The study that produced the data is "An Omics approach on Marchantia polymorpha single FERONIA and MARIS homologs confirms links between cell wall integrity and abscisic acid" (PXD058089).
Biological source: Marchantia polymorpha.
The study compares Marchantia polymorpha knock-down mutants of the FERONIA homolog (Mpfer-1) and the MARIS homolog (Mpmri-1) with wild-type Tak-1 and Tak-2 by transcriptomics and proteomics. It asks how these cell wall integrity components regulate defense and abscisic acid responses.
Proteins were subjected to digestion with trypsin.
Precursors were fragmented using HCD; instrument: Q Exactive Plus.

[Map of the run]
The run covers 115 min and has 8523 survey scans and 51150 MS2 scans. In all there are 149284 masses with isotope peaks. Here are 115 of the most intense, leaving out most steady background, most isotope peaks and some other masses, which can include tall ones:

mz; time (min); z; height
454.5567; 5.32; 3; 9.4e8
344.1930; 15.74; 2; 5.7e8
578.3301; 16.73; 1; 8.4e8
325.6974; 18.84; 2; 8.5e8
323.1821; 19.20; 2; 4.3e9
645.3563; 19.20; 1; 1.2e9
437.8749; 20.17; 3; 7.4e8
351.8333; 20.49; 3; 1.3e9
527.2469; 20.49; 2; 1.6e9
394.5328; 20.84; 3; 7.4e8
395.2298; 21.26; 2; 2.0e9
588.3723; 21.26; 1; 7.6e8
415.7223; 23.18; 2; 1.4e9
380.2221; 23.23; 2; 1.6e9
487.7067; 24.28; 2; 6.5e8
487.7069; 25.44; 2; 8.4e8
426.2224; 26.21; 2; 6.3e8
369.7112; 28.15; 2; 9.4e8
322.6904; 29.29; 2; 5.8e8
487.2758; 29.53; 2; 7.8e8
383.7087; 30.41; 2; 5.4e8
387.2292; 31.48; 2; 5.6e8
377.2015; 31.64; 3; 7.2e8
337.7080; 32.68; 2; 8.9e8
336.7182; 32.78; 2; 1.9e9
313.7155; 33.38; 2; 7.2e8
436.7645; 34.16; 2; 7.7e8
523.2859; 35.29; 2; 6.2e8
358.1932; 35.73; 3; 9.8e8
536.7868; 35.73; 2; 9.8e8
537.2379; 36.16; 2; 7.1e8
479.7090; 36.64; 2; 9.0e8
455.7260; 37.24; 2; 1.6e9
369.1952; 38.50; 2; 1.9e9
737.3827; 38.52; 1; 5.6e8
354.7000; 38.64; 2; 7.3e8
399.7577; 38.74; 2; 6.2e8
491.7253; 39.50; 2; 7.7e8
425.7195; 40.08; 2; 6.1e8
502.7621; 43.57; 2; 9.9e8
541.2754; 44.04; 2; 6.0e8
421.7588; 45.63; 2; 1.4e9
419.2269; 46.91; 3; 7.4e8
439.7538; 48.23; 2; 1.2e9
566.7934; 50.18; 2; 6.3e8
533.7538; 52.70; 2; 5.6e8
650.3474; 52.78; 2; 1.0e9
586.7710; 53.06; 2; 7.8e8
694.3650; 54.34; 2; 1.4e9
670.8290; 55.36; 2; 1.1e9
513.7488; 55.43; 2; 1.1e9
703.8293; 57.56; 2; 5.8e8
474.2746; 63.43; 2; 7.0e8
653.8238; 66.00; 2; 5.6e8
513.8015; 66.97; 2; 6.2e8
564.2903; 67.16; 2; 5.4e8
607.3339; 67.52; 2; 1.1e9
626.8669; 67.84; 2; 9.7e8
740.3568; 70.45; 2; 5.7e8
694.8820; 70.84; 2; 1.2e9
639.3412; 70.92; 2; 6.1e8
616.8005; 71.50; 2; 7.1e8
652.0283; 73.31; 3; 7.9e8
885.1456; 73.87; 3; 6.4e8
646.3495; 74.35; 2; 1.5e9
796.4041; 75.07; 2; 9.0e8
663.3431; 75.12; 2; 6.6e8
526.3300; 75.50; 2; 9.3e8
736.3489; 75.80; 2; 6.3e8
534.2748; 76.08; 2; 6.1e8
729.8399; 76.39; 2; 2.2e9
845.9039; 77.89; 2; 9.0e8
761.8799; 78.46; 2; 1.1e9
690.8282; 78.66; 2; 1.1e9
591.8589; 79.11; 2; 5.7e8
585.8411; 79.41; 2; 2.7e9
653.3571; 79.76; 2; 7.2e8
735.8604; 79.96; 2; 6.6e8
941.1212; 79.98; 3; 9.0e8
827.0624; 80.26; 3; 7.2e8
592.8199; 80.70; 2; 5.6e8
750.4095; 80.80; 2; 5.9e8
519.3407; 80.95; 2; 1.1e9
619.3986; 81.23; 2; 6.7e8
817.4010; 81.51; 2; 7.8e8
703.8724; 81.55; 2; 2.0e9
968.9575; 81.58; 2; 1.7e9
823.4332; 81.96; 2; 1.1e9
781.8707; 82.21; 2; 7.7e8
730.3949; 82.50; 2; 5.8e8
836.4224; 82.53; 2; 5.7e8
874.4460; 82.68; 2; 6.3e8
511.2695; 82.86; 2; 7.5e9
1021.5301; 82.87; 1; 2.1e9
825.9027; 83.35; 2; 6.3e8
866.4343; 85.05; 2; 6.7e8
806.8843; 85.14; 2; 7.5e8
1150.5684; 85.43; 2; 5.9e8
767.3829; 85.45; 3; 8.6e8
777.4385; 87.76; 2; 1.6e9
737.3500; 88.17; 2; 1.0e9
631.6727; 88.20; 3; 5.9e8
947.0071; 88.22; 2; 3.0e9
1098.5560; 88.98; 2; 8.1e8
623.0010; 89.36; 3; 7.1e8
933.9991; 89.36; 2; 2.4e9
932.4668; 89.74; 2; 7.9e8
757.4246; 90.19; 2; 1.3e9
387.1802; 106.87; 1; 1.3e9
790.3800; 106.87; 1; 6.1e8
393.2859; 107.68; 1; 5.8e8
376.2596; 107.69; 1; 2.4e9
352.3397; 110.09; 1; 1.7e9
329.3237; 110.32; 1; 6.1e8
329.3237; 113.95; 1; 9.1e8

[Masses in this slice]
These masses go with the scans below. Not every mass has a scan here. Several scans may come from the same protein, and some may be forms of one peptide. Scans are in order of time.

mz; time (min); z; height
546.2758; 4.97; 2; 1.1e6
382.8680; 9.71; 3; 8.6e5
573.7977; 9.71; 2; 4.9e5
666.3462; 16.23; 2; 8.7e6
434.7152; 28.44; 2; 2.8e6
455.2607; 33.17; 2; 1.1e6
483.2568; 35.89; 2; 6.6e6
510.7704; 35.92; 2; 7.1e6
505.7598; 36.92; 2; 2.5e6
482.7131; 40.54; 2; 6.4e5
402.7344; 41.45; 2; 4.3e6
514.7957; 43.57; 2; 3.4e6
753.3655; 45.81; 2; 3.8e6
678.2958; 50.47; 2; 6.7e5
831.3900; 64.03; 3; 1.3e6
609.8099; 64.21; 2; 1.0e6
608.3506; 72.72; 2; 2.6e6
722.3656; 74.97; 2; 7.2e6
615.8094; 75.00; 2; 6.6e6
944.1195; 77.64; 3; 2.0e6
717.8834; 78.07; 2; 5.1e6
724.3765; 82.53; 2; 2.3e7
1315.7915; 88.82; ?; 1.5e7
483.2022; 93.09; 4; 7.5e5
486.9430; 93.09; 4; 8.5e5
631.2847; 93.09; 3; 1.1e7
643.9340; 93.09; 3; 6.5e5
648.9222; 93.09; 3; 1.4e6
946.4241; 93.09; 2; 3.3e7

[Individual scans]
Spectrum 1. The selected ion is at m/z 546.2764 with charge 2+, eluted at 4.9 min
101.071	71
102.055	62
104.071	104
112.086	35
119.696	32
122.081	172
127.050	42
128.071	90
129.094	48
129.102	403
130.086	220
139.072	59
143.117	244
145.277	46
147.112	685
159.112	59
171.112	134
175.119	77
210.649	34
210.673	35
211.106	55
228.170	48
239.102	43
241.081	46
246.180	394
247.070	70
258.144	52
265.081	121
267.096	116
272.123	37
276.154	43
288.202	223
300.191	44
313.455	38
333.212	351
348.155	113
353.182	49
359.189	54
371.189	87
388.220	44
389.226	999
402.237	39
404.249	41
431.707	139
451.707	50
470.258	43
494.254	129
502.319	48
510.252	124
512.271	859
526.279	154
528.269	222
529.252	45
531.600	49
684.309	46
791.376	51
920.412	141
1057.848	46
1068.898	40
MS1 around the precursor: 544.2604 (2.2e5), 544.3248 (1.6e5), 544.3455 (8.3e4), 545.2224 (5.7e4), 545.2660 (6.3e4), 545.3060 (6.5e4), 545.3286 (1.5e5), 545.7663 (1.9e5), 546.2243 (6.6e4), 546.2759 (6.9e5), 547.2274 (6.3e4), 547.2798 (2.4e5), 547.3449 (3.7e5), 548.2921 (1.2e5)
Top candidate: no confident match

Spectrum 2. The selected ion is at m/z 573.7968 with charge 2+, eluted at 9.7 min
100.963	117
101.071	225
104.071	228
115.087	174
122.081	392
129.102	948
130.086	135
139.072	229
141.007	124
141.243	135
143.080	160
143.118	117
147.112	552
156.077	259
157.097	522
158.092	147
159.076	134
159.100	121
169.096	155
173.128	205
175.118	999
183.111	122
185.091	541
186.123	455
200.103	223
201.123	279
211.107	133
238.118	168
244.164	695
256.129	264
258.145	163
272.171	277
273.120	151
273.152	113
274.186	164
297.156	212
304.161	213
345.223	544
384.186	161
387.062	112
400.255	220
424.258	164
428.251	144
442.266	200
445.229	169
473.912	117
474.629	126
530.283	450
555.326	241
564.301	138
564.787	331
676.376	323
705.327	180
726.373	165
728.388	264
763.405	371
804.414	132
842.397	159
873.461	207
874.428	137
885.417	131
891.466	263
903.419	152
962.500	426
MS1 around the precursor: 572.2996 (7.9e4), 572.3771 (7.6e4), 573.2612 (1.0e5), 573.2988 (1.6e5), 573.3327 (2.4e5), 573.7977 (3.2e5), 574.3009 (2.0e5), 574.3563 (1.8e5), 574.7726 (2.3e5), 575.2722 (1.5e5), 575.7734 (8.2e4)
Top candidate: SPAQSPHPTPK
Certainty: 99%
Marked peaks: 129.102 -> y1-H2O | 244.164 -> y2 | 147.112 -> y1 | 185.091 -> b2 | 157.097 -> a2 | 530.283 -> y10++ | 962.500 -> y9 | 763.405 -> y7 | 564.787 -> precursor-H2O++ | 676.376 -> y6 | 256.129 -> b3 | 891.466 -> y8 | 101.071 -> imm Q | 297.156 -> internal PAQ | 873.461 -> y8-H2O | 442.266 -> y4 | 705.327 -> b7 | 238.118 -> b3-H2O | 424.258 -> y4-H2O | 384.186 -> b4 | 130.086 -> y1-NH3 | 885.417 -> b9-H2O

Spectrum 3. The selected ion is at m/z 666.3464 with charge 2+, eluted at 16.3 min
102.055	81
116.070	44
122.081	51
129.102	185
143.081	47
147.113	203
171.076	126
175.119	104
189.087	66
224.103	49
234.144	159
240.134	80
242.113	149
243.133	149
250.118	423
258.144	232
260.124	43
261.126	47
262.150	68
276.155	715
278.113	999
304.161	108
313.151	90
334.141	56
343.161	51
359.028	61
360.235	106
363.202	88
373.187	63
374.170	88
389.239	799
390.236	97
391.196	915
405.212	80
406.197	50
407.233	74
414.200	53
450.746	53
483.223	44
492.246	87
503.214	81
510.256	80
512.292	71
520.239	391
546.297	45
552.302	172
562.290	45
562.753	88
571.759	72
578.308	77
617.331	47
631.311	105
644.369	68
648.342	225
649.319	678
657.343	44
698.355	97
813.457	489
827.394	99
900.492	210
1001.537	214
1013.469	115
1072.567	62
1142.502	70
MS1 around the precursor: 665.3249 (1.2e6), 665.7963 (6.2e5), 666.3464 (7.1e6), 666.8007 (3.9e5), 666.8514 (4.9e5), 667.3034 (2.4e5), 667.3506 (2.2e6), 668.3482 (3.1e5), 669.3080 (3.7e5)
Top candidate: ASTATSPVAADGKR
Certainty: 90%
Marked peaks: 813.457 -> y8 | 1001.537 -> y10 | 900.492 -> y9 | 242.113 -> b3-H2O | 360.235 -> y3 | 175.119 -> y1 | 313.151 -> b4-H2O | 578.308 -> y12-H2O++ | 407.233 -> y8++ | 1072.567 -> y11 | 414.200 -> b5-H2O | 450.746 -> y9++ | 617.331 -> y6 | 546.297 -> y5 | 657.343 -> precursor-H2O++ | 260.124 -> b3

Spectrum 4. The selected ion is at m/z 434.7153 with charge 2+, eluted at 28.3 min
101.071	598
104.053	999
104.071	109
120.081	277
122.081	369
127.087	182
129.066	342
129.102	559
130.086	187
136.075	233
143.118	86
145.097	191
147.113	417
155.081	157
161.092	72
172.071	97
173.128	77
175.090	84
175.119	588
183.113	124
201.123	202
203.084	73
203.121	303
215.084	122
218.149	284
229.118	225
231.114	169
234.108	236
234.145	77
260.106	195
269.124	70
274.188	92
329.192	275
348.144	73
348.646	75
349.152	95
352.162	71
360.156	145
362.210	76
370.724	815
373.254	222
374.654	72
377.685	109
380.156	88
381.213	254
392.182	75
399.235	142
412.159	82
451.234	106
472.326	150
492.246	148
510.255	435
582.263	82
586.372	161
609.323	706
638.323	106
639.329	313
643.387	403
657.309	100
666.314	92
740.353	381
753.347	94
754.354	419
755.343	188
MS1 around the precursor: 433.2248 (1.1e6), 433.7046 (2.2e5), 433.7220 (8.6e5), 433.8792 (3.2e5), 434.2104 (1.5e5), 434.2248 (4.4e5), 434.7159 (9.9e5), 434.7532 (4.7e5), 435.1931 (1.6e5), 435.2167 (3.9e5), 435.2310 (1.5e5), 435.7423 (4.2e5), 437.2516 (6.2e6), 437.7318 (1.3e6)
Top candidate: GAMVEYAK
Certainty: 99%
Marked peaks: 104.053 -> imm M | 609.323 -> y5 | 101.071 -> a2 | 129.102 -> y1-H2O | 510.255 -> y4 | 147.113 -> y1 | 129.066 -> b2 | 218.149 -> y2 | 381.213 -> y3 | 136.075 -> imm Y | 201.123 -> y2-NH3 | 260.106 -> b3 | 130.086 -> y1-NH3 | 492.246 -> y4-H2O | 360.156 -> internal MVE | 392.182 -> internal VEY

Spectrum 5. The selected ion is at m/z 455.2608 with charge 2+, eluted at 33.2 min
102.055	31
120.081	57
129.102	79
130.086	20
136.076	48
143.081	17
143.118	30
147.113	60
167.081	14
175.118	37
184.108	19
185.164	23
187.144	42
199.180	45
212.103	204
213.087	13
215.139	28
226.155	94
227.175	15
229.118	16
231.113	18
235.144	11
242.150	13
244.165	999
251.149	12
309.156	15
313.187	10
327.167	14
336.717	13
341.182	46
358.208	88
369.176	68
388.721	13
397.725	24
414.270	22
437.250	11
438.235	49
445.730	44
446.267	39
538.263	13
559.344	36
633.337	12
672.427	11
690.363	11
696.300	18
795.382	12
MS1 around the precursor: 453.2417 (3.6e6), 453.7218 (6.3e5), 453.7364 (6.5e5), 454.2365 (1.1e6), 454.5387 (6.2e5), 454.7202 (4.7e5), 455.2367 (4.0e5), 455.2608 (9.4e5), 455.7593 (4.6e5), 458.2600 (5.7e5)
Top candidate: no confident match

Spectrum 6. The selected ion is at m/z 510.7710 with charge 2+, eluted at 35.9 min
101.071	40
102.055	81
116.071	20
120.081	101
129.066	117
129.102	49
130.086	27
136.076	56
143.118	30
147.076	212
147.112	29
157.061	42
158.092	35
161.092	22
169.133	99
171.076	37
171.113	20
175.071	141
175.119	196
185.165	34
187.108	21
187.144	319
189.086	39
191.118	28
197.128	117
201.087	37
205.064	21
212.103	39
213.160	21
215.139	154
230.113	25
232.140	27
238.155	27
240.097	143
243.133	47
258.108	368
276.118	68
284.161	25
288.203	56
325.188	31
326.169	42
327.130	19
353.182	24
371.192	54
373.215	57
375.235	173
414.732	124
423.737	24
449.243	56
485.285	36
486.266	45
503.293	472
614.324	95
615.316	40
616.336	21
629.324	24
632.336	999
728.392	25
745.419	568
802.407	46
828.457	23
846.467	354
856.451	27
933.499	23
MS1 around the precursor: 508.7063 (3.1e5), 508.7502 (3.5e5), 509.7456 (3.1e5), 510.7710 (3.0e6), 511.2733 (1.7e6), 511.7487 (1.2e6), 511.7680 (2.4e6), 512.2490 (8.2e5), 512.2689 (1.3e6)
Top candidate: SSTLEQSLR
Certainty: 99%
Marked peaks: 632.336 -> y5 | 745.419 -> y6 | 503.293 -> y4 | 258.108 -> b3-H2O | 846.467 -> y7 | 187.144 -> internal TL-CO | 147.076 -> a2 | 175.119 -> y1 | 375.235 -> y3 | 215.139 -> internal TL | 175.071 -> b2 | 414.732 -> y7-H2O++ | 197.128 -> internal TL-H2O | 614.324 -> y5-H2O | 102.055 -> imm E | 276.118 -> b3 | 373.215 -> y6++ | 288.203 -> y2 | 371.192 -> b4-H2O | 243.133 -> internal LE | 486.266 -> y4-NH3 | 157.061 -> b2-H2O | 101.071 -> imm Q | 189.086 -> internal ST | 171.076 -> internal ST-H2O | 485.285 -> y4-H2O | 158.092 -> y1-NH3 | 728.392 -> y6-NH3 | 423.737 -> y7++ | 828.457 -> y7-H2O | 933.499 -> y8 | 161.092 -> internal ST-CO

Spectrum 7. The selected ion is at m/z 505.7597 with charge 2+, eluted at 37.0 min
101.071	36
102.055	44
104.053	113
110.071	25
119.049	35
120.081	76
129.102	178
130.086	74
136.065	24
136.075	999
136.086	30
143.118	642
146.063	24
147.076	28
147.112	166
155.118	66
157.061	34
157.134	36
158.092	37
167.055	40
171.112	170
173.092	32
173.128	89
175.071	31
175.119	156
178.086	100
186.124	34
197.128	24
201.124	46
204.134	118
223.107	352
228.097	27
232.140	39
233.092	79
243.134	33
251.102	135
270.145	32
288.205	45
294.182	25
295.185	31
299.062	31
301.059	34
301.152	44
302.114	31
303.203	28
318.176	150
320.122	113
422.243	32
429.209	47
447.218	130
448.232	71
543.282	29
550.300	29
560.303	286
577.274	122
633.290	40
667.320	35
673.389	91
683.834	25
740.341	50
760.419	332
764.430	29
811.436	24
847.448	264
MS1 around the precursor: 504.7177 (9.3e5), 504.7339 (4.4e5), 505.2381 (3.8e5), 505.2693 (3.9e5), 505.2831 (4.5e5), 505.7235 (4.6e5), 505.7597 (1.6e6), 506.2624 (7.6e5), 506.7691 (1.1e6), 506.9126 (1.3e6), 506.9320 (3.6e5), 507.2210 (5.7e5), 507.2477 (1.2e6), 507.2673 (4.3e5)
Top candidate: YSSILENGK
Certainty: 99%
Marked peaks: 136.075 -> imm Y | 223.107 -> a2 | 760.419 -> y7 | 560.303 -> y5 | 847.448 -> y8 | 129.102 -> y1-H2O | 147.112 -> y1 | 318.176 -> y3 | 251.102 -> b2 | 447.218 -> y4 | 204.134 -> y2 | 320.122 -> b3-H2O | 673.389 -> y6 | 173.128 -> internal SI-CO | 233.092 -> b2-H2O | 130.086 -> y1-NH3 | 429.209 -> y4-H2O | 201.124 -> internal SI | 102.055 -> imm E | 301.152 -> y3-NH3 | 186.124 -> y2-H2O | 157.061 -> internal SS-H2O | 243.134 -> internal LE | 175.071 -> internal SS | 147.076 -> internal SS-CO

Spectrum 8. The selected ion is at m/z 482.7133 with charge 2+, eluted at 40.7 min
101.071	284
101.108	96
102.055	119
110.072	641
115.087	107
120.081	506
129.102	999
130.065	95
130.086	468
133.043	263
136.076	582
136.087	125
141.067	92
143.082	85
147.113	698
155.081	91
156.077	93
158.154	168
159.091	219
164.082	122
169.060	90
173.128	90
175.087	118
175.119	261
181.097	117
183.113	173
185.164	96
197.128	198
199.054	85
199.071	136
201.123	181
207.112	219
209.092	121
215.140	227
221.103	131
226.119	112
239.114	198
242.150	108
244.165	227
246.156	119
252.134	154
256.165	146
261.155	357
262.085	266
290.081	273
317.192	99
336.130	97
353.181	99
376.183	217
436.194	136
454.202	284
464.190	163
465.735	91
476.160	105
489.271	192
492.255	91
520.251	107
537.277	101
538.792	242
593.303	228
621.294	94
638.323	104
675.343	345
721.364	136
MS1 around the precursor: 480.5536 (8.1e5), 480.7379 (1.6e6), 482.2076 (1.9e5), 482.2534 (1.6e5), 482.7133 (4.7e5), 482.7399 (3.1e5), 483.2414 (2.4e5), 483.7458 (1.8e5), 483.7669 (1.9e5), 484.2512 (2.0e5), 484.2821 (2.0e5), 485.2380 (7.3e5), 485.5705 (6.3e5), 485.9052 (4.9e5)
Top candidate: C[Carbamidomethyl]EWLDNK
Certainty: 99%
Marked peaks: 129.102 -> y1-H2O | 147.113 -> y1 | 130.086 -> y1-NH3 | 261.155 -> y2 | 675.343 -> y5 | 290.081 -> b2 | 262.085 -> a2 | 133.043 -> a1 | 159.091 -> imm W | 376.183 -> y3 | 489.271 -> y4 | 102.055 -> imm E | 476.160 -> b3 | 101.108 -> imm K

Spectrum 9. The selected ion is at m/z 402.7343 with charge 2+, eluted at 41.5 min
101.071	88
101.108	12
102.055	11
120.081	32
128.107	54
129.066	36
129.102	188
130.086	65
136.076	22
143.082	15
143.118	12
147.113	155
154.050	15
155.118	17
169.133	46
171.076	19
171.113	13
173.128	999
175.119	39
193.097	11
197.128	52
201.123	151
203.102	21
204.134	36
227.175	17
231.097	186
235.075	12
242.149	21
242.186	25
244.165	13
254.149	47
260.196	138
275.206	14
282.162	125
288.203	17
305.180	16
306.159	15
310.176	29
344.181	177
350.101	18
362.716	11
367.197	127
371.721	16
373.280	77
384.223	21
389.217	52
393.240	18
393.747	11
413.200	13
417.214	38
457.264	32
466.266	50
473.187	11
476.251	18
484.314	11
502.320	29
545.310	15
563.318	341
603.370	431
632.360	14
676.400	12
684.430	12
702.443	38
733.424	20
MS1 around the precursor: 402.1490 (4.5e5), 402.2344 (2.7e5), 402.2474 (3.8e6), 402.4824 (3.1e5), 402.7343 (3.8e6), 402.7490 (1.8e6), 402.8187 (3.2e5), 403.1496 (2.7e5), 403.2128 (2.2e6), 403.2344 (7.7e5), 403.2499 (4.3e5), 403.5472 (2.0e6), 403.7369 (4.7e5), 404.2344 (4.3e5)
Top candidate: AGIPVGYK
Certainty: 99%
Marked peaks: 563.318 -> y5 | 129.102 -> y1-H2O | 147.113 -> y1 | 367.197 -> y3 | 282.162 -> y5++ | 101.071 -> a2 | 130.086 -> y1-NH3 | 466.266 -> y4 | 254.149 -> internal PVG | 417.214 -> internal PVGY | 129.066 -> b2 | 310.176 -> y2 | 136.076 -> imm Y | 242.149 -> b3 | 733.424 -> y7 | 676.400 -> y6 | 101.108 -> imm K

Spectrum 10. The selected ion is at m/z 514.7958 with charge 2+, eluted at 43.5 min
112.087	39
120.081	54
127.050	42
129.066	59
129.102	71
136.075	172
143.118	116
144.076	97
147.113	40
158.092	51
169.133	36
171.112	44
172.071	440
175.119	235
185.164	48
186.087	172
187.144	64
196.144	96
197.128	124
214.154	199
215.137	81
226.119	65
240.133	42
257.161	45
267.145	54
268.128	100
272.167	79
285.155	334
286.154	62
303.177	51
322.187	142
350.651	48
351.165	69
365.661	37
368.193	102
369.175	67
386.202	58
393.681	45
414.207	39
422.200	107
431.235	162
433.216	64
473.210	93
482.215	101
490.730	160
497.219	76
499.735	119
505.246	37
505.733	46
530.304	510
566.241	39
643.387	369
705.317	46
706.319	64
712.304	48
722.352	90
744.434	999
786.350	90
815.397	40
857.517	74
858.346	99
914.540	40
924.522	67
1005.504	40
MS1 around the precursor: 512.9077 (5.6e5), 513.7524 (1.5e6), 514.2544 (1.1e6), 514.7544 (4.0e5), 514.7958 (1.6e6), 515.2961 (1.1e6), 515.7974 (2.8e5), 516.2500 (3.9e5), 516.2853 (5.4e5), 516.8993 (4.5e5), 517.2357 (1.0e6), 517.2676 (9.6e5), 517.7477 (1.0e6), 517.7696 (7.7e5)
Top candidate: NGLTIVQQR
Certainty: 99%
Marked peaks: 744.434 -> y6 | 530.304 -> y4 | 172.071 -> b2 | 643.387 -> y5 | 285.155 -> b3 | 175.119 -> y1 | 431.235 -> y3 | 197.128 -> internal LT-H2O | 143.118 -> internal GL-CO | 368.193 -> b4-H2O | 268.128 -> b3-NH3 | 144.076 -> a2 | 215.137 -> internal LT | 857.517 -> y7 | 369.175 -> b4-NH3 | 187.144 -> internal LT-CO | 386.202 -> b4 | 267.145 -> b3-H2O | 303.177 -> y2 | 158.092 -> y1-NH3 | 257.161 -> a3 | 171.112 -> internal GL | 914.540 -> y8 | 414.207 -> y3-NH3 | 112.087 -> imm R-NH3

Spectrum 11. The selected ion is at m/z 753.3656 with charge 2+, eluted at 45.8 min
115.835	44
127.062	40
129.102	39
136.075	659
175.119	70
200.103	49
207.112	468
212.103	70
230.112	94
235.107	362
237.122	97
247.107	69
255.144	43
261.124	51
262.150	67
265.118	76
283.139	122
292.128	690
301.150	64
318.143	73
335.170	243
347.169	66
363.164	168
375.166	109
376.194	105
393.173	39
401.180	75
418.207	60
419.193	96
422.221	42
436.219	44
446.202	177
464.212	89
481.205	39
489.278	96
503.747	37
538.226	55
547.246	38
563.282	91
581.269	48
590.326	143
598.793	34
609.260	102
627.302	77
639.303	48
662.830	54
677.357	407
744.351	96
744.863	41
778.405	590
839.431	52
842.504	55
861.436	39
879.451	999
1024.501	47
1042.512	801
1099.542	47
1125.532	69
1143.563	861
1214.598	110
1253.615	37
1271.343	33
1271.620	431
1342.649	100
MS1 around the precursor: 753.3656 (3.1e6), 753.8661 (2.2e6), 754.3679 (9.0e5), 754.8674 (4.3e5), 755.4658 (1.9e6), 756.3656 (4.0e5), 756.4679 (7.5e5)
Top candidate: YAGATYTTSTLNSR
Certainty: 99%
Marked peaks: 879.451 -> y8 | 1143.563 -> y10 | 1042.512 -> y9 | 292.128 -> b3 | 136.075 -> imm Y | 778.405 -> y7 | 207.112 -> a2 | 1271.620 -> y12 | 677.357 -> y6 | 235.107 -> b2 | 335.170 -> a4 | 446.202 -> b5-H2O | 363.164 -> b4 | 590.326 -> y5 | 1214.598 -> y11 | 376.194 -> y3 | 609.260 -> b6-H2O | 1342.649 -> y13 | 237.122 -> internal TY-CO | 489.278 -> y4 | 230.112 -> internal GAT | 563.282 -> y10-H2O++ | 464.212 -> b5 | 265.118 -> internal TY | 212.103 -> internal GAT-H2O | 175.119 -> y1 | 247.107 -> internal TY-H2O | 262.150 -> y2 | 301.150 -> internal AGAT | 662.830 -> y13-H2O++ | 200.103 -> internal AGA | 1024.501 -> y9-H2O | 436.219 -> a5 | 861.436 -> y8-H2O | 393.173 -> internal GATY | 1253.615 -> y12-H2O | 598.793 -> y11-H2O++

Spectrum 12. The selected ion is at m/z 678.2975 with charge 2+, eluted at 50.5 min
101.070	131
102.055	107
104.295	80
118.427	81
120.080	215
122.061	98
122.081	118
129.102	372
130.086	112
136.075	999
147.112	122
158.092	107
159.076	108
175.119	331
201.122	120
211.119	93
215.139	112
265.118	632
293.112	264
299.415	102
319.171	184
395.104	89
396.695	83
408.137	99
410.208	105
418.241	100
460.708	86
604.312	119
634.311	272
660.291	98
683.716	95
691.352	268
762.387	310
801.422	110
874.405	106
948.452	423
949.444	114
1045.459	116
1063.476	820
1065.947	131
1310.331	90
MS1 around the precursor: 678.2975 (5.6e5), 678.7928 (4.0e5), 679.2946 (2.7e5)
Top candidate: YEDGEASWVGSR
Certainty: 99%
Marked peaks: 136.075 -> imm Y | 1063.476 -> y10 | 265.118 -> a2 | 948.452 -> y9 | 175.119 -> y1 | 762.387 -> y7 | 691.352 -> y6 | 293.112 -> b2 | 319.171 -> y3 | 604.312 -> y5 | 1045.459 -> y10-H2O | 159.076 -> internal AS | 158.092 -> y1-NH3 | 102.055 -> imm E | 874.405 -> y8-NH3 | 418.241 -> y4 | 408.137 -> b3

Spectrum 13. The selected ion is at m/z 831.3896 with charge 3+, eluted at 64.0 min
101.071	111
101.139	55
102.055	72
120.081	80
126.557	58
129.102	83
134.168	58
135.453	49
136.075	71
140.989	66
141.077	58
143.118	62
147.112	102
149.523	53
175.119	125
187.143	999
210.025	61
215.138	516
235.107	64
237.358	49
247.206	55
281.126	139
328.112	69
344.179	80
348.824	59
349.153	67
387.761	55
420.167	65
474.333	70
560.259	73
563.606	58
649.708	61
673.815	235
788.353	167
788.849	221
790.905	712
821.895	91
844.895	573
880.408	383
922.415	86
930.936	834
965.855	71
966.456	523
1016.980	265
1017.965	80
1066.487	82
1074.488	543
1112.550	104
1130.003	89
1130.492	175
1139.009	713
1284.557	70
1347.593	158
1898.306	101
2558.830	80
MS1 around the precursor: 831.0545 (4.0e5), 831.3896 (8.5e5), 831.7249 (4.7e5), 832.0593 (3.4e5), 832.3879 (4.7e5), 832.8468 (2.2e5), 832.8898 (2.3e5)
Top candidate: TLEDTATALNDSAAETSREENPR as its M+1 isotope
Certainty: 90%
Marked peaks: 187.143 -> a2 | 930.936 -> y17++ | 1139.009 -> y21++ | 844.895 -> y15++ | 1074.488 -> y20++ | 966.456 -> y18++ | 215.138 -> b2 | 880.408 -> y16++ | 1016.980 -> y19++ | 673.815 -> y12++ | 788.849 -> y14++ M+1 | 1130.492 -> y21-NH3++ | 788.353 -> y14++ | 175.119 -> y1 | 1130.003 -> y21-H2O++ | 922.415 -> y17-NH3++ | 344.179 -> b3 | 560.259 -> b5 | 102.055 -> imm E

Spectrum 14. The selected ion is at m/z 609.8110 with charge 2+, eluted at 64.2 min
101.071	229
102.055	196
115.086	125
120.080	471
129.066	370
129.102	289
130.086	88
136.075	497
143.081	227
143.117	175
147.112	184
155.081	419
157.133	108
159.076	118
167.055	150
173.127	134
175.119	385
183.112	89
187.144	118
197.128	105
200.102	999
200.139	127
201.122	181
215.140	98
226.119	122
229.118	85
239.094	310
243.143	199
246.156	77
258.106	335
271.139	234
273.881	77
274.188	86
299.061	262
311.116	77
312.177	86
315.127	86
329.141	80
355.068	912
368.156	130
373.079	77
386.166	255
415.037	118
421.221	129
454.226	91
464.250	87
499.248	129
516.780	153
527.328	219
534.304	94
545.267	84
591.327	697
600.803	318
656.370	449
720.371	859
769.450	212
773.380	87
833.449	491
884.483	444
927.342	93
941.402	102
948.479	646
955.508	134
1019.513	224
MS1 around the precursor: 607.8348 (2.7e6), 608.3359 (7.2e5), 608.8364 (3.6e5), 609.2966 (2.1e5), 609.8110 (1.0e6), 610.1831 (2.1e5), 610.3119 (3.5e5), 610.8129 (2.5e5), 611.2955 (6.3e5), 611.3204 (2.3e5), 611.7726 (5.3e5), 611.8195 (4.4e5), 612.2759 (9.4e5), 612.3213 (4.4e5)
Top candidate: GAAADIEGLM[Oxidation]VR
Certainty: 99%
Marked peaks: 200.102 -> b3 | 720.371 -> y6 | 591.327 -> y5 | 948.479 -> y8 | 833.449 -> y7 | 656.370 -> y6-CH4SO | 884.483 -> y8-CH4SO | 175.119 -> y1 | 129.066 -> b2 | 258.106 -> internal AAD | 600.803 -> precursor-H2O++ | 386.166 -> b5 | 271.139 -> b4 | 101.071 -> a2 | 143.081 -> internal AA | 1019.513 -> y9 | 527.328 -> y5-CH4SO | 769.450 -> y7-CH4SO | 243.143 -> a4 | 102.055 -> imm E | 201.122 -> internal DI-CO | 368.156 -> b5-H2O | 421.221 -> y3 | 499.248 -> b6 | 115.086 -> internal AA-CO | 534.304 -> y4 | 274.188 -> y2 | 229.118 -> internal DI

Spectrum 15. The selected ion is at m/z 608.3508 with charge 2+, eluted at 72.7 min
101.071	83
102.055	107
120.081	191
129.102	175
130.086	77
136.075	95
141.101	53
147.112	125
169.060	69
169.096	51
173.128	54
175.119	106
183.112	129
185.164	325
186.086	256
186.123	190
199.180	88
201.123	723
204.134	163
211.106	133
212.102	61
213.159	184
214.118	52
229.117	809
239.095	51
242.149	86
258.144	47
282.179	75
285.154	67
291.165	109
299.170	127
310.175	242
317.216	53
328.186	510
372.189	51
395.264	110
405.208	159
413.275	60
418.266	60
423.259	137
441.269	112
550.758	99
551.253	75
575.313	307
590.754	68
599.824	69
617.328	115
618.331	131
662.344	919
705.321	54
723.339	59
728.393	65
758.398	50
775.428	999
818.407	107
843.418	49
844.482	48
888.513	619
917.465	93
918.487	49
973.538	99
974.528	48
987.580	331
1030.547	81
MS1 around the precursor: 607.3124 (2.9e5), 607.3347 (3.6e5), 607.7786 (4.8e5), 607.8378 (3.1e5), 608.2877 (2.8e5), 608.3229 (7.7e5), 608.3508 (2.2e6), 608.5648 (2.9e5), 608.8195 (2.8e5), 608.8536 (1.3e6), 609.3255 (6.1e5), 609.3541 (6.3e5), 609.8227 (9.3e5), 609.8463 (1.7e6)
Top candidate: EVVILSGLNSGK
Certainty: 99%
Marked peaks: 775.428 -> y8 | 662.344 -> y7 | 229.117 -> b2 | 201.123 -> a2 | 888.513 -> y9 | 328.186 -> b3 | 987.580 -> y10 | 185.164 -> internal VI-CO | 575.313 -> y6 | 310.175 -> b3-H2O | 186.123 -> y2-H2O | 213.159 -> internal VI | 129.102 -> y1-H2O | 204.134 -> y2 | 405.208 -> y4 | 423.259 -> b4-H2O | 211.106 -> b2-H2O | 147.112 -> y1 | 441.269 -> b4 | 291.165 -> y3 | 102.055 -> a1 | 130.086 -> y1-NH3 | 285.154 -> internal GLN | 413.275 -> a4 | 372.189 -> internal SGLN | 758.398 -> y8-NH3 | 258.144 -> internal LSG
Likely co-fragmented peptide: GQLVLENWEK/2 at m/z 608.32, with 186.086 -> b2 | 299.170 -> b3 | 705.321 -> y5 | 818.407 -> y6 | 917.465 -> y7 | 1030.547 -> y8

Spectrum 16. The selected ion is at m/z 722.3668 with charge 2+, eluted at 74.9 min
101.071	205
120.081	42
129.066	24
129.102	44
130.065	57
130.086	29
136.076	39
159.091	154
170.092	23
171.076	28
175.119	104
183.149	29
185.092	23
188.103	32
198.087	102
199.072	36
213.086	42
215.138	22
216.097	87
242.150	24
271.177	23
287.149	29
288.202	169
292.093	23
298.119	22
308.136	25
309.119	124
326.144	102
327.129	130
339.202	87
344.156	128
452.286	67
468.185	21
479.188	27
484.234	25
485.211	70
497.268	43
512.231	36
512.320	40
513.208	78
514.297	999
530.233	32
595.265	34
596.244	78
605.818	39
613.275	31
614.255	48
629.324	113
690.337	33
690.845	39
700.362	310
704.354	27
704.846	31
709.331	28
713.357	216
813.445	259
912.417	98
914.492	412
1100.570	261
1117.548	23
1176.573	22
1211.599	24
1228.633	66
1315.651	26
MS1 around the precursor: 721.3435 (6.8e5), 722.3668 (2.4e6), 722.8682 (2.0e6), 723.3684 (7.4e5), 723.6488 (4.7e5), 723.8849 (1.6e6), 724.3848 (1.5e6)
Top candidate: QSQWTIADPELR
Certainty: 99%
Marked peaks: 514.297 -> y4 | 914.492 -> y8 | 700.362 -> y6 | 1100.570 -> y9 | 813.445 -> y7 | 713.357 -> precursor-H2O++ | 101.071 -> a1 | 288.202 -> y2 | 159.091 -> imm W | 327.129 -> b3-NH3 | 344.156 -> b3 | 629.324 -> y5 | 175.119 -> y1 | 198.087 -> b2-H2O | 326.144 -> b3-H2O | 912.417 -> b8-H2O | 216.097 -> b2 | 513.208 -> b4-NH3 | 1228.633 -> y10 | 614.255 -> b5-NH3 | 497.268 -> y4-NH3 | 213.086 -> internal DP | 605.818 -> y10-H2O++ | 199.072 -> b2-NH3 | 188.103 -> a2 | 530.233 -> b4 | 613.275 -> b5-H2O | 1315.651 -> y11 | 1211.599 -> y10-NH3 | 271.177 -> y2-NH3 | 185.092 -> internal DP-CO | 215.138 -> internal TI

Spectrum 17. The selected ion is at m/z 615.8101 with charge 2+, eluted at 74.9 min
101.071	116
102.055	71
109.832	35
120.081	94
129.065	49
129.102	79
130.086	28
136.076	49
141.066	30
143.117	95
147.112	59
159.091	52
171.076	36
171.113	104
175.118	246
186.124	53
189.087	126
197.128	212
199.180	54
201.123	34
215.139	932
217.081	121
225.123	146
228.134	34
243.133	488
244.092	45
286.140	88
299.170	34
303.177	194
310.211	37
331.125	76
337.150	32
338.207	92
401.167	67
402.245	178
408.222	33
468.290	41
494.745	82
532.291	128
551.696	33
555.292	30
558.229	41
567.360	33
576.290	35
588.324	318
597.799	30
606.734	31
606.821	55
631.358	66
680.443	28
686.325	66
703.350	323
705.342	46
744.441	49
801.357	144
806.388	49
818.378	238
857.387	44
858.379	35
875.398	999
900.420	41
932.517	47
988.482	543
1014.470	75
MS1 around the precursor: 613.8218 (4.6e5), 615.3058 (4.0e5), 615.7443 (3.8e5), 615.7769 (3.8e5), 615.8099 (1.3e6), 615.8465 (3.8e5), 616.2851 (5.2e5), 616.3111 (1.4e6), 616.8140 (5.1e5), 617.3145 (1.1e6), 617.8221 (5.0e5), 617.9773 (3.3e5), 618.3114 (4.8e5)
Top candidate: ELLGDDWVQR
Certainty: 99%
Marked peaks: 875.398 -> y7 | 215.139 -> a2 | 988.482 -> y8 | 243.133 -> b2 | 703.350 -> y5 | 588.324 -> y4 | 175.118 -> y1 | 818.378 -> y6 | 303.177 -> y2 | 402.245 -> y3 | 225.123 -> b2-H2O | 801.357 -> y6-NH3 | 101.071 -> imm Q | 338.207 -> b3-H2O | 286.140 -> internal LGD | 494.745 -> y8++ | 102.055 -> a1 | 401.167 -> internal LGDD | 686.325 -> y5-NH3 | 159.091 -> imm W | 857.387 -> y7-H2O | 858.379 -> y7-NH3 | 228.134 -> internal VQ
Likely co-fragmented peptide: GLQSTLVPM[Oxidation]LR/2 at m/z 615.85, with 171.113 -> b2 | 299.170 -> b3 | 532.291 -> y4 | 631.358 -> y5 | 744.441 -> y6 | 932.517 -> y8

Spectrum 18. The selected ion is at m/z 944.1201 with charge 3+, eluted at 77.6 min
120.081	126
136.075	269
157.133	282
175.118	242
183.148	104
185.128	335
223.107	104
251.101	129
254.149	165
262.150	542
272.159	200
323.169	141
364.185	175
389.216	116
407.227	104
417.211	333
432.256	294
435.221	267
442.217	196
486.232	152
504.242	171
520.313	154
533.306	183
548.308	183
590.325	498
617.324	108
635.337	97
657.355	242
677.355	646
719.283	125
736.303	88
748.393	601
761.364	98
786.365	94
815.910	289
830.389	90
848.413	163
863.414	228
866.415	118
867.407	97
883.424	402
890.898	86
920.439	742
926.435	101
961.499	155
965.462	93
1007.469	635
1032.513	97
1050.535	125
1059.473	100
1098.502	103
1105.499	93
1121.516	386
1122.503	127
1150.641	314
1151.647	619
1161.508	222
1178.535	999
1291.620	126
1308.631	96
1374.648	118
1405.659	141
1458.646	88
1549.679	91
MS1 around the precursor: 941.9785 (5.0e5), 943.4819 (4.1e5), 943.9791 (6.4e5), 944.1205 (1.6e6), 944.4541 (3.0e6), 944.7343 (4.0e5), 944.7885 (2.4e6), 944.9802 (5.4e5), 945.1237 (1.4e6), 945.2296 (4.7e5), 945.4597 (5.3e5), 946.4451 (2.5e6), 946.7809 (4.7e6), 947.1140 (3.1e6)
Top candidate: ALSYLSGSSLASSGGSGGLGNSGDASGTGISR
Certainty: 99%
Marked peaks: 1178.535 -> y13 | 920.439 -> y10 | 677.355 -> y7 | 1007.469 -> y11 | 748.393 -> y8 | 262.150 -> y2 | 590.325 -> y6 | 1121.516 -> y12 | 185.128 -> b2 | 417.211 -> b4-H2O | 432.256 -> y4 | 157.133 -> a2 | 136.075 -> imm Y | 435.221 -> b4 | 175.118 -> y1 | 863.414 -> y9 | 1161.508 -> y13-NH3 | 272.159 -> b3 | 548.308 -> b5 | 533.306 -> y5 | 364.185 -> internal LSY | 504.242 -> y11++ | 254.149 -> b3-H2O | 848.413 -> b9-H2O | 961.499 -> b10-H2O | 520.313 -> a5 | 1405.659 -> y16 | 251.101 -> internal SY | 1291.620 -> y14 | 1050.535 -> b11 | 866.415 -> b9 | 617.324 -> b6-H2O | 407.227 -> a4 | 223.107 -> internal SY-CO | 1098.502 -> y26++ | 926.435 -> y22++ | 635.337 -> b6 | 890.898 -> y21++

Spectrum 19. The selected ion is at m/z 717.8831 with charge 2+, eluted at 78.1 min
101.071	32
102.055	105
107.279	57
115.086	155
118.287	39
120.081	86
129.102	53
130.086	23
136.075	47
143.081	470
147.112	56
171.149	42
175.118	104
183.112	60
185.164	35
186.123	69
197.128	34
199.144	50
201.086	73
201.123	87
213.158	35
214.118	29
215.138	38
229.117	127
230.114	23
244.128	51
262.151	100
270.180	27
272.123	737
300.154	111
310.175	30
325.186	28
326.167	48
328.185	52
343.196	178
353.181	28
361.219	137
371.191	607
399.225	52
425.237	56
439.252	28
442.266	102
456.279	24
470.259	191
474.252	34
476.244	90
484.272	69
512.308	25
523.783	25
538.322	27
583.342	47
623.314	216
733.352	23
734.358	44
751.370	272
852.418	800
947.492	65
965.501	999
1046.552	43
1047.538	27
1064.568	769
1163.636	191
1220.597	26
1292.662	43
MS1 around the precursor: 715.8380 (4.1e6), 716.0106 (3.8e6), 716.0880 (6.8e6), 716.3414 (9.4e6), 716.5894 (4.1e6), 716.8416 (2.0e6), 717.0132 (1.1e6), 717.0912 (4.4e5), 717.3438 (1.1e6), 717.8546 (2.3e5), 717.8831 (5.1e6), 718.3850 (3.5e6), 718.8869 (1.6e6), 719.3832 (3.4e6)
Top candidate: AAEVVLTQFDVSR
Certainty: 99%
Marked peaks: 965.501 -> y8 | 852.418 -> y7 | 1064.568 -> y9 | 272.123 -> b3 | 371.191 -> b4 | 143.081 -> b2 | 751.370 -> y6 | 623.314 -> y5 | 470.259 -> b5 | 1163.636 -> y10 | 343.196 -> a4 | 115.086 -> a2 | 361.219 -> y3 | 229.117 -> internal EV | 300.154 -> internal AEV | 102.055 -> imm E | 175.118 -> y1 | 442.266 -> a5 | 262.151 -> y2 | 476.244 -> y4 | 201.123 -> internal EV-CO | 120.081 -> imm F | 201.086 -> internal AE | 947.492 -> y8-H2O | 399.225 -> internal AEVV | 328.185 -> internal EVV | 244.128 -> a3 | 199.144 -> internal VV | 583.342 -> b6 | 1046.552 -> y9-H2O | 171.149 -> internal VV-CO | 215.138 -> internal LT | 213.158 -> internal VL | 185.164 -> internal VL-CO | 474.252 -> y8-H2O++ | 197.128 -> internal LT-H2O | 101.071 -> imm Q | 310.175 -> internal EVV-H2O | 353.181 -> b4-H2O | 1047.538 -> y9-NH3 | 523.783 -> y9-H2O++ | 230.114 -> internal TQ

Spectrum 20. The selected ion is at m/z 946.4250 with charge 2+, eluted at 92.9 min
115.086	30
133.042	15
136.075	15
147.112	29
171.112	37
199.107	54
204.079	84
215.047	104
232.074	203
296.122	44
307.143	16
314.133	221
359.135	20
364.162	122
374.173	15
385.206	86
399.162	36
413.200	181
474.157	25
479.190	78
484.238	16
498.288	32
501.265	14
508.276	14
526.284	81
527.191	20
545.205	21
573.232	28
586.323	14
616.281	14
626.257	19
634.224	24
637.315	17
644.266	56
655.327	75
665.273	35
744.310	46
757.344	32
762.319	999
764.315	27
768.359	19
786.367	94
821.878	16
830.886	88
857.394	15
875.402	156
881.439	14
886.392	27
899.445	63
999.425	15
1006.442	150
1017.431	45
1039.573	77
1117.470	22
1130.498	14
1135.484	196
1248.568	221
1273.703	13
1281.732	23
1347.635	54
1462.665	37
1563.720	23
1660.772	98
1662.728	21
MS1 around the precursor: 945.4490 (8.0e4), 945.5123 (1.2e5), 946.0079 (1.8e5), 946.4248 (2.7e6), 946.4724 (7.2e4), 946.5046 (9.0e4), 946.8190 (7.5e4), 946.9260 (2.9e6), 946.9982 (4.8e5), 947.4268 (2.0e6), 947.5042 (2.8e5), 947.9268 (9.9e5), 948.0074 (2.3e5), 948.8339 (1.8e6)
Top candidate: AC[Carbamidomethyl]PTDVLEMIPWDGC[Carbamidomethyl]K
Certainty: 99%
Marked peaks: 762.319 -> y6 | 314.133 -> internal PTD | 1248.568 -> y10 | 232.074 -> b2 | 1135.484 -> y9 | 413.200 -> internal PTDV | 875.402 -> y7 | 1006.442 -> y8 | 364.162 -> y3 | 1660.772 -> y14 | 830.886 -> y14++ | 204.079 -> a2 | 526.284 -> internal PTDVL | 479.190 -> y4 | 655.327 -> internal PTDVLE | 644.266 -> b6 | 1347.635 -> y11 | 199.107 -> internal PT | 744.310 -> y6-H2O | 1017.431 -> b9 | 296.122 -> internal PTD-H2O | 1462.665 -> y12 | 171.112 -> internal PT-CO | 399.162 -> internal PWD | 665.273 -> y5 | 757.344 -> b7 | 147.112 -> y1 | 886.392 -> b8 | 1563.720 -> y13 | 1117.470 -> y9-H2O | 545.205 -> b5 | 359.135 -> internal C[Carbamidomethyl]PT | 527.191 -> b5-H2O | 626.257 -> b6-H2O | 307.143 -> y2 | 821.878 -> y14-H2O++ | 133.042 -> imm C(cam) | 374.173 -> internal LEM | 999.425 -> b9-H2O | 857.394 -> y7-H2O | 616.281 -> y10-NH3++

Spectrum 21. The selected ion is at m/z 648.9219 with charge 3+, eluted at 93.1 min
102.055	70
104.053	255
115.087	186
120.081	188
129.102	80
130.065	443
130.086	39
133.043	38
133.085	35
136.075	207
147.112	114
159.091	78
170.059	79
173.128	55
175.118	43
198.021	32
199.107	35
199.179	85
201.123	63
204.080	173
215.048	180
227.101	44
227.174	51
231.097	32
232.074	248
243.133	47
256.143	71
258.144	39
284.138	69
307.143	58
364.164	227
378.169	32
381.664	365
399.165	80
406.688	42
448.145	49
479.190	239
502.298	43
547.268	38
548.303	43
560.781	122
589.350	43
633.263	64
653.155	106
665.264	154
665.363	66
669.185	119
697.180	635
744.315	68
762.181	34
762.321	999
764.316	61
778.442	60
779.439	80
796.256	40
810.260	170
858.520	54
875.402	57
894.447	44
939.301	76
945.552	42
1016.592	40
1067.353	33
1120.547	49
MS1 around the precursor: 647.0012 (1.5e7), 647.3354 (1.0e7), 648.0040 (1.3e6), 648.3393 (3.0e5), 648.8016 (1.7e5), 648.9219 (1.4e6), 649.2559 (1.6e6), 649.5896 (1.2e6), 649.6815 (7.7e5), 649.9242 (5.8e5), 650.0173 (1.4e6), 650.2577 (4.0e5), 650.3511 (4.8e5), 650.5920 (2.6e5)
Against scan 20, this peptide measures about 52.91 Da heavier. Recurring here: that scan's b2, y1, y2, y3, y4, y5, y6 and y7. Moved by the same mass: that scan's b6 to 697.180, b7 to 810.260, b8 to 939.301.
Top candidate: AC[Carbamidomethyl]PTDVLEMIPWDGC[Carbamidomethyl]K + an iron(III) ion in place of three protons (+52.911 Da) (site open)
Certainty: 90%
Marked peaks: 762.321 -> y6 | 697.180 -> b6 | 381.664 -> y6++ | 104.053 -> imm M | 232.074 -> b2 | 479.190 -> y4 | 364.164 -> y3 | 204.080 -> a2 | 810.260 -> b7 | 665.264 -> y5 | 669.185 -> a6 | 147.112 -> y1 | 129.102 -> y1-H2O | 399.165 -> internal PWD | 159.091 -> imm W | 939.301 -> b8 | 256.143 -> internal PW-CO | 102.055 -> imm E | 284.138 -> internal PW | 744.315 -> y6-H2O | 307.143 -> y2 | 875.402 -> y7 | 243.133 -> internal LE | 130.086 -> y1-NH3 | 133.043 -> imm C(cam) | 199.107 -> internal PT | 231.097 -> y4-H2O++

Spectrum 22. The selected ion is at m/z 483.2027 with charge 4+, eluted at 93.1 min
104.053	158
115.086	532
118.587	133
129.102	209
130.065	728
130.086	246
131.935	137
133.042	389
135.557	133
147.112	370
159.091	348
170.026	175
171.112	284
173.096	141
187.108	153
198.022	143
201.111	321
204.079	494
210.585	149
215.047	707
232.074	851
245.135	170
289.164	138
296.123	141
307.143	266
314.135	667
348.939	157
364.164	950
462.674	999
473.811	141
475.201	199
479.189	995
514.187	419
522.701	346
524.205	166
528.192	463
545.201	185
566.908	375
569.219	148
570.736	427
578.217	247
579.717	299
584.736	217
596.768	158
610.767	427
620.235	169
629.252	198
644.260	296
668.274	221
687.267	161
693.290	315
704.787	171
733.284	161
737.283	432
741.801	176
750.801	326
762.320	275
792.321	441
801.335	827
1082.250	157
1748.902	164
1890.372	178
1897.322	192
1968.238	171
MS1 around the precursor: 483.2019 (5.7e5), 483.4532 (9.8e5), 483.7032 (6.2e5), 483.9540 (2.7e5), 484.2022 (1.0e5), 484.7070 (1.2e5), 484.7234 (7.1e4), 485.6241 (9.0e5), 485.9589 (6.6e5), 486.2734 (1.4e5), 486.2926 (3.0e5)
Relative to scan 20, the neutral mass is about 37.95 Da heavier. The peaks in common include that scan's b2, b5, b6, y1, y2, y3, y4 and y6.
Top candidate: AC[Carbamidomethyl]PTDVLEMIPWDGC[Carbamidomethyl]K plus a calcium ion in place of two protons (+37.947 Da), site not determined
Certainty: 90%
Marked peaks: 479.189 -> y4 | 364.164 -> y3 | 232.074 -> b2 | 801.335 -> y13++ | 314.135 -> internal PTD | 204.079 -> a2 | 792.321 -> y13-H2O++ | 133.042 -> imm C(cam) | 147.112 -> y1 | 159.091 -> imm W | 750.801 -> y12++ | 693.290 -> y11++ | 644.260 -> b6 | 762.320 -> y6 | 307.143 -> y2 | 578.217 -> y9-H2O++ | 130.086 -> y1-NH3 | 129.102 -> y1-H2O | 545.201 -> b5 | 741.801 -> y12-H2O++ | 104.053 -> imm M | 296.123 -> internal PTD-H2O

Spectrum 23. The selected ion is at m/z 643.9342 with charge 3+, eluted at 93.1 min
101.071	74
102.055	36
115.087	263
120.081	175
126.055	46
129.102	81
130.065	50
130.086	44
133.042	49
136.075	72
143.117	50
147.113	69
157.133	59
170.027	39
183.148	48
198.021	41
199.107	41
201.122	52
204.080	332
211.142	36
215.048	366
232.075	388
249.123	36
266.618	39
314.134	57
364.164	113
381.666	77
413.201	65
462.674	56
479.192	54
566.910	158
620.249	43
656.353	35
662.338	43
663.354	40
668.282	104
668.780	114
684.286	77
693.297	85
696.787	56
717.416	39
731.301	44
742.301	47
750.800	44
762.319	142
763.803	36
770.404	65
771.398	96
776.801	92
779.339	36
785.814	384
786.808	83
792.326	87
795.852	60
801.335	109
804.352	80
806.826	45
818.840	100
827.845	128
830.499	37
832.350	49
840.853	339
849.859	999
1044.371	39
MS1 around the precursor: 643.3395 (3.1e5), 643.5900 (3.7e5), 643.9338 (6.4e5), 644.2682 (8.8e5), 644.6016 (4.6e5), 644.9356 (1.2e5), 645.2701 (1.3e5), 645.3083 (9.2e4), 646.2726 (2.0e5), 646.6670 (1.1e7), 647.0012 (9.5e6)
Same neutral mass as scan 22, at another charge and at about the same time. Shared peaks include that scan's b2, y1, y3, y4, y6, y11++ and y13++.
Top candidate: AC[Carbamidomethyl]PTDVLEMIPWDGC[Carbamidomethyl]K plus a calcium ion in place of two protons (+37.947 Da), site not determined
Certainty: 90%
Marked peaks: 849.859 -> y14++ | 232.075 -> b2 | 840.853 -> y14-H2O++ | 204.080 -> a2 | 566.910 -> y14+++ | 762.319 -> y6 | 364.164 -> y3 | 801.335 -> y13++ | 792.326 -> y13-H2O++ | 693.297 -> y11++ | 129.102 -> y1-H2O | 684.286 -> y11-H2O++ | 381.666 -> y6++ | 147.113 -> y1 | 413.201 -> internal PTDV | 314.134 -> internal PTD | 479.192 -> y4 | 133.042 -> imm C(cam) | 183.148 -> internal IP-CO | 742.301 -> y12-NH3++ | 130.086 -> y1-NH3 | 620.249 -> y15+++ | 199.107 -> internal PT | 211.142 -> internal IP

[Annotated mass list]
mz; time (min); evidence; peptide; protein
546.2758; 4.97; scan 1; unknown; -
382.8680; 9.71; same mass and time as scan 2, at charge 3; SPAQSPHPTPK; Cyclin (A0AAF6B4M1)
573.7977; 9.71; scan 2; SPAQSPHPTPK; Cyclin (A0AAF6B4M1)
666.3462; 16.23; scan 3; ASTATSPVAADGKR; Exocyst subunit Exo70 family protein (A0AAF6BK44)
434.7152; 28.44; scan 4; GAMVEYAK; Proteasome assembly chaperone 2 (A0AAF6BJS5)
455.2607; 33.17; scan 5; unknown; -
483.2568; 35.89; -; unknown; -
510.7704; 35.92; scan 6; SSTLEQSLR; Exocyst subunit Exo70 family protein (A0AAF6BK44)
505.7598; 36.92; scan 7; YSSILENGK; Exocyst subunit Exo70 family protein (A0AAF6BK44)
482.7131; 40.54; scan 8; C[Carbamidomethyl]EWLDNK; Peptidyl-prolyl cis-trans isomerase (A0A176W6V4)
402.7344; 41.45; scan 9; AGIPVGYK; Peptidyl-prolyl cis-trans isomerase (A0A176W6V4)
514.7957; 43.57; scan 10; NGLTIVQQR; Proteasome assembly chaperone 2 (A0AAF6BJS5)
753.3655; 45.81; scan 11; YAGATYTTSTLNSR; Cyclin (A0AAF6B4M1)
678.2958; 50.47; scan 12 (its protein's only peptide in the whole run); YEDGEASWVGSR; Uncharacterized protein (A0A176WFJ2) (rests on one peptide)
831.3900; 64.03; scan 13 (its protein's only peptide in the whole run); TLEDTATALNDSAAETSREENPR as its M+1 isotope; Uncharacterized protein (A0A176W940) (rests on one peptide)
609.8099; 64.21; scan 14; GAAADIEGLM[Oxidation]VR; Exocyst subunit Exo70 family protein (A0AAF6BK44)
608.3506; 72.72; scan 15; EVVILSGLNSGK; Proteasome assembly chaperone 2 (A0AAF6BJS5)
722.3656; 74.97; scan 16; QSQWTIADPELR; Exocyst subunit Exo70 family protein (A0AAF6BK44)
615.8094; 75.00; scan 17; ELLGDDWVQR; Exocyst subunit Exo70 family protein (A0AAF6BK44)
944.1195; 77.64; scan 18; ALSYLSGSSLASSGGSGGLGNSGDASGTGISR; Exocyst subunit Exo70 family protein (A0AAF6BK44)
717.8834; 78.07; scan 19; AAEVVLTQFDVSR; Exocyst subunit Exo70 family protein (A0AAF6BK44)
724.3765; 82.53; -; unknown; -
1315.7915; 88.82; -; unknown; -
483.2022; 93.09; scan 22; AC[Carbamidomethyl]PTDVLEMIPWDGC[Carbamidomethyl]K + a calcium ion in place of two protons (+37.947 Da) (site open); psaC
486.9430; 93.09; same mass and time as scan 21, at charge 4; AC[Carbamidomethyl]PTDVLEMIPWDGC[Carbamidomethyl]K plus an iron(III) ion in place of three protons (+52.911 Da), site not determined; psaC
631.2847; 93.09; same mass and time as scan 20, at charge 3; AC[Carbamidomethyl]PTDVLEMIPWDGC[Carbamidomethyl]K; psaC
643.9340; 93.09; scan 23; AC[Carbamidomethyl]PTDVLEMIPWDGC[Carbamidomethyl]K, carrying a calcium ion in place of two protons (+37.947 Da) at an undetermined site; psaC
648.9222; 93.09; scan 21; AC[Carbamidomethyl]PTDVLEMIPWDGC[Carbamidomethyl]K, carrying an iron(III) ion in place of three protons (+52.911 Da) at an undetermined site; psaC
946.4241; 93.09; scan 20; AC[Carbamidomethyl]PTDVLEMIPWDGC[Carbamidomethyl]K; psaC

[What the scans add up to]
- Scans 2 and 11: 2 peptides of Cyclin (Mp_3g25260, A0AAF6B4M1). These scans cover residues 77-90 and 236-246 of its 277 residues.
- Scans 3, 6, 7, 14, 16, 17, 18 and 19: 8 peptides of Exocyst subunit Exo70 family protein (Mp_5g19550, A0AAF6BK44). These scans cover residues 2-13, 72-84, 172-185, 242-250, 496-505, 525-556, 577-588 and 610-618 of its 649 residues.
- Scans 4, 10 and 15: 3 peptides of Proteasome assembly chaperone 2 (Mp_5g18590, A0AAF6BJS5). These scans cover residues 82-90, 96-103 and 116-127 of its 266 residues.
- Scans 8 and 9: 2 peptides of Peptidyl-prolyl cis-trans isomerase (AXG93_136s1200, A0A176W6V4). These scans cover residues 60-67 and 137-143 of its 184 residues.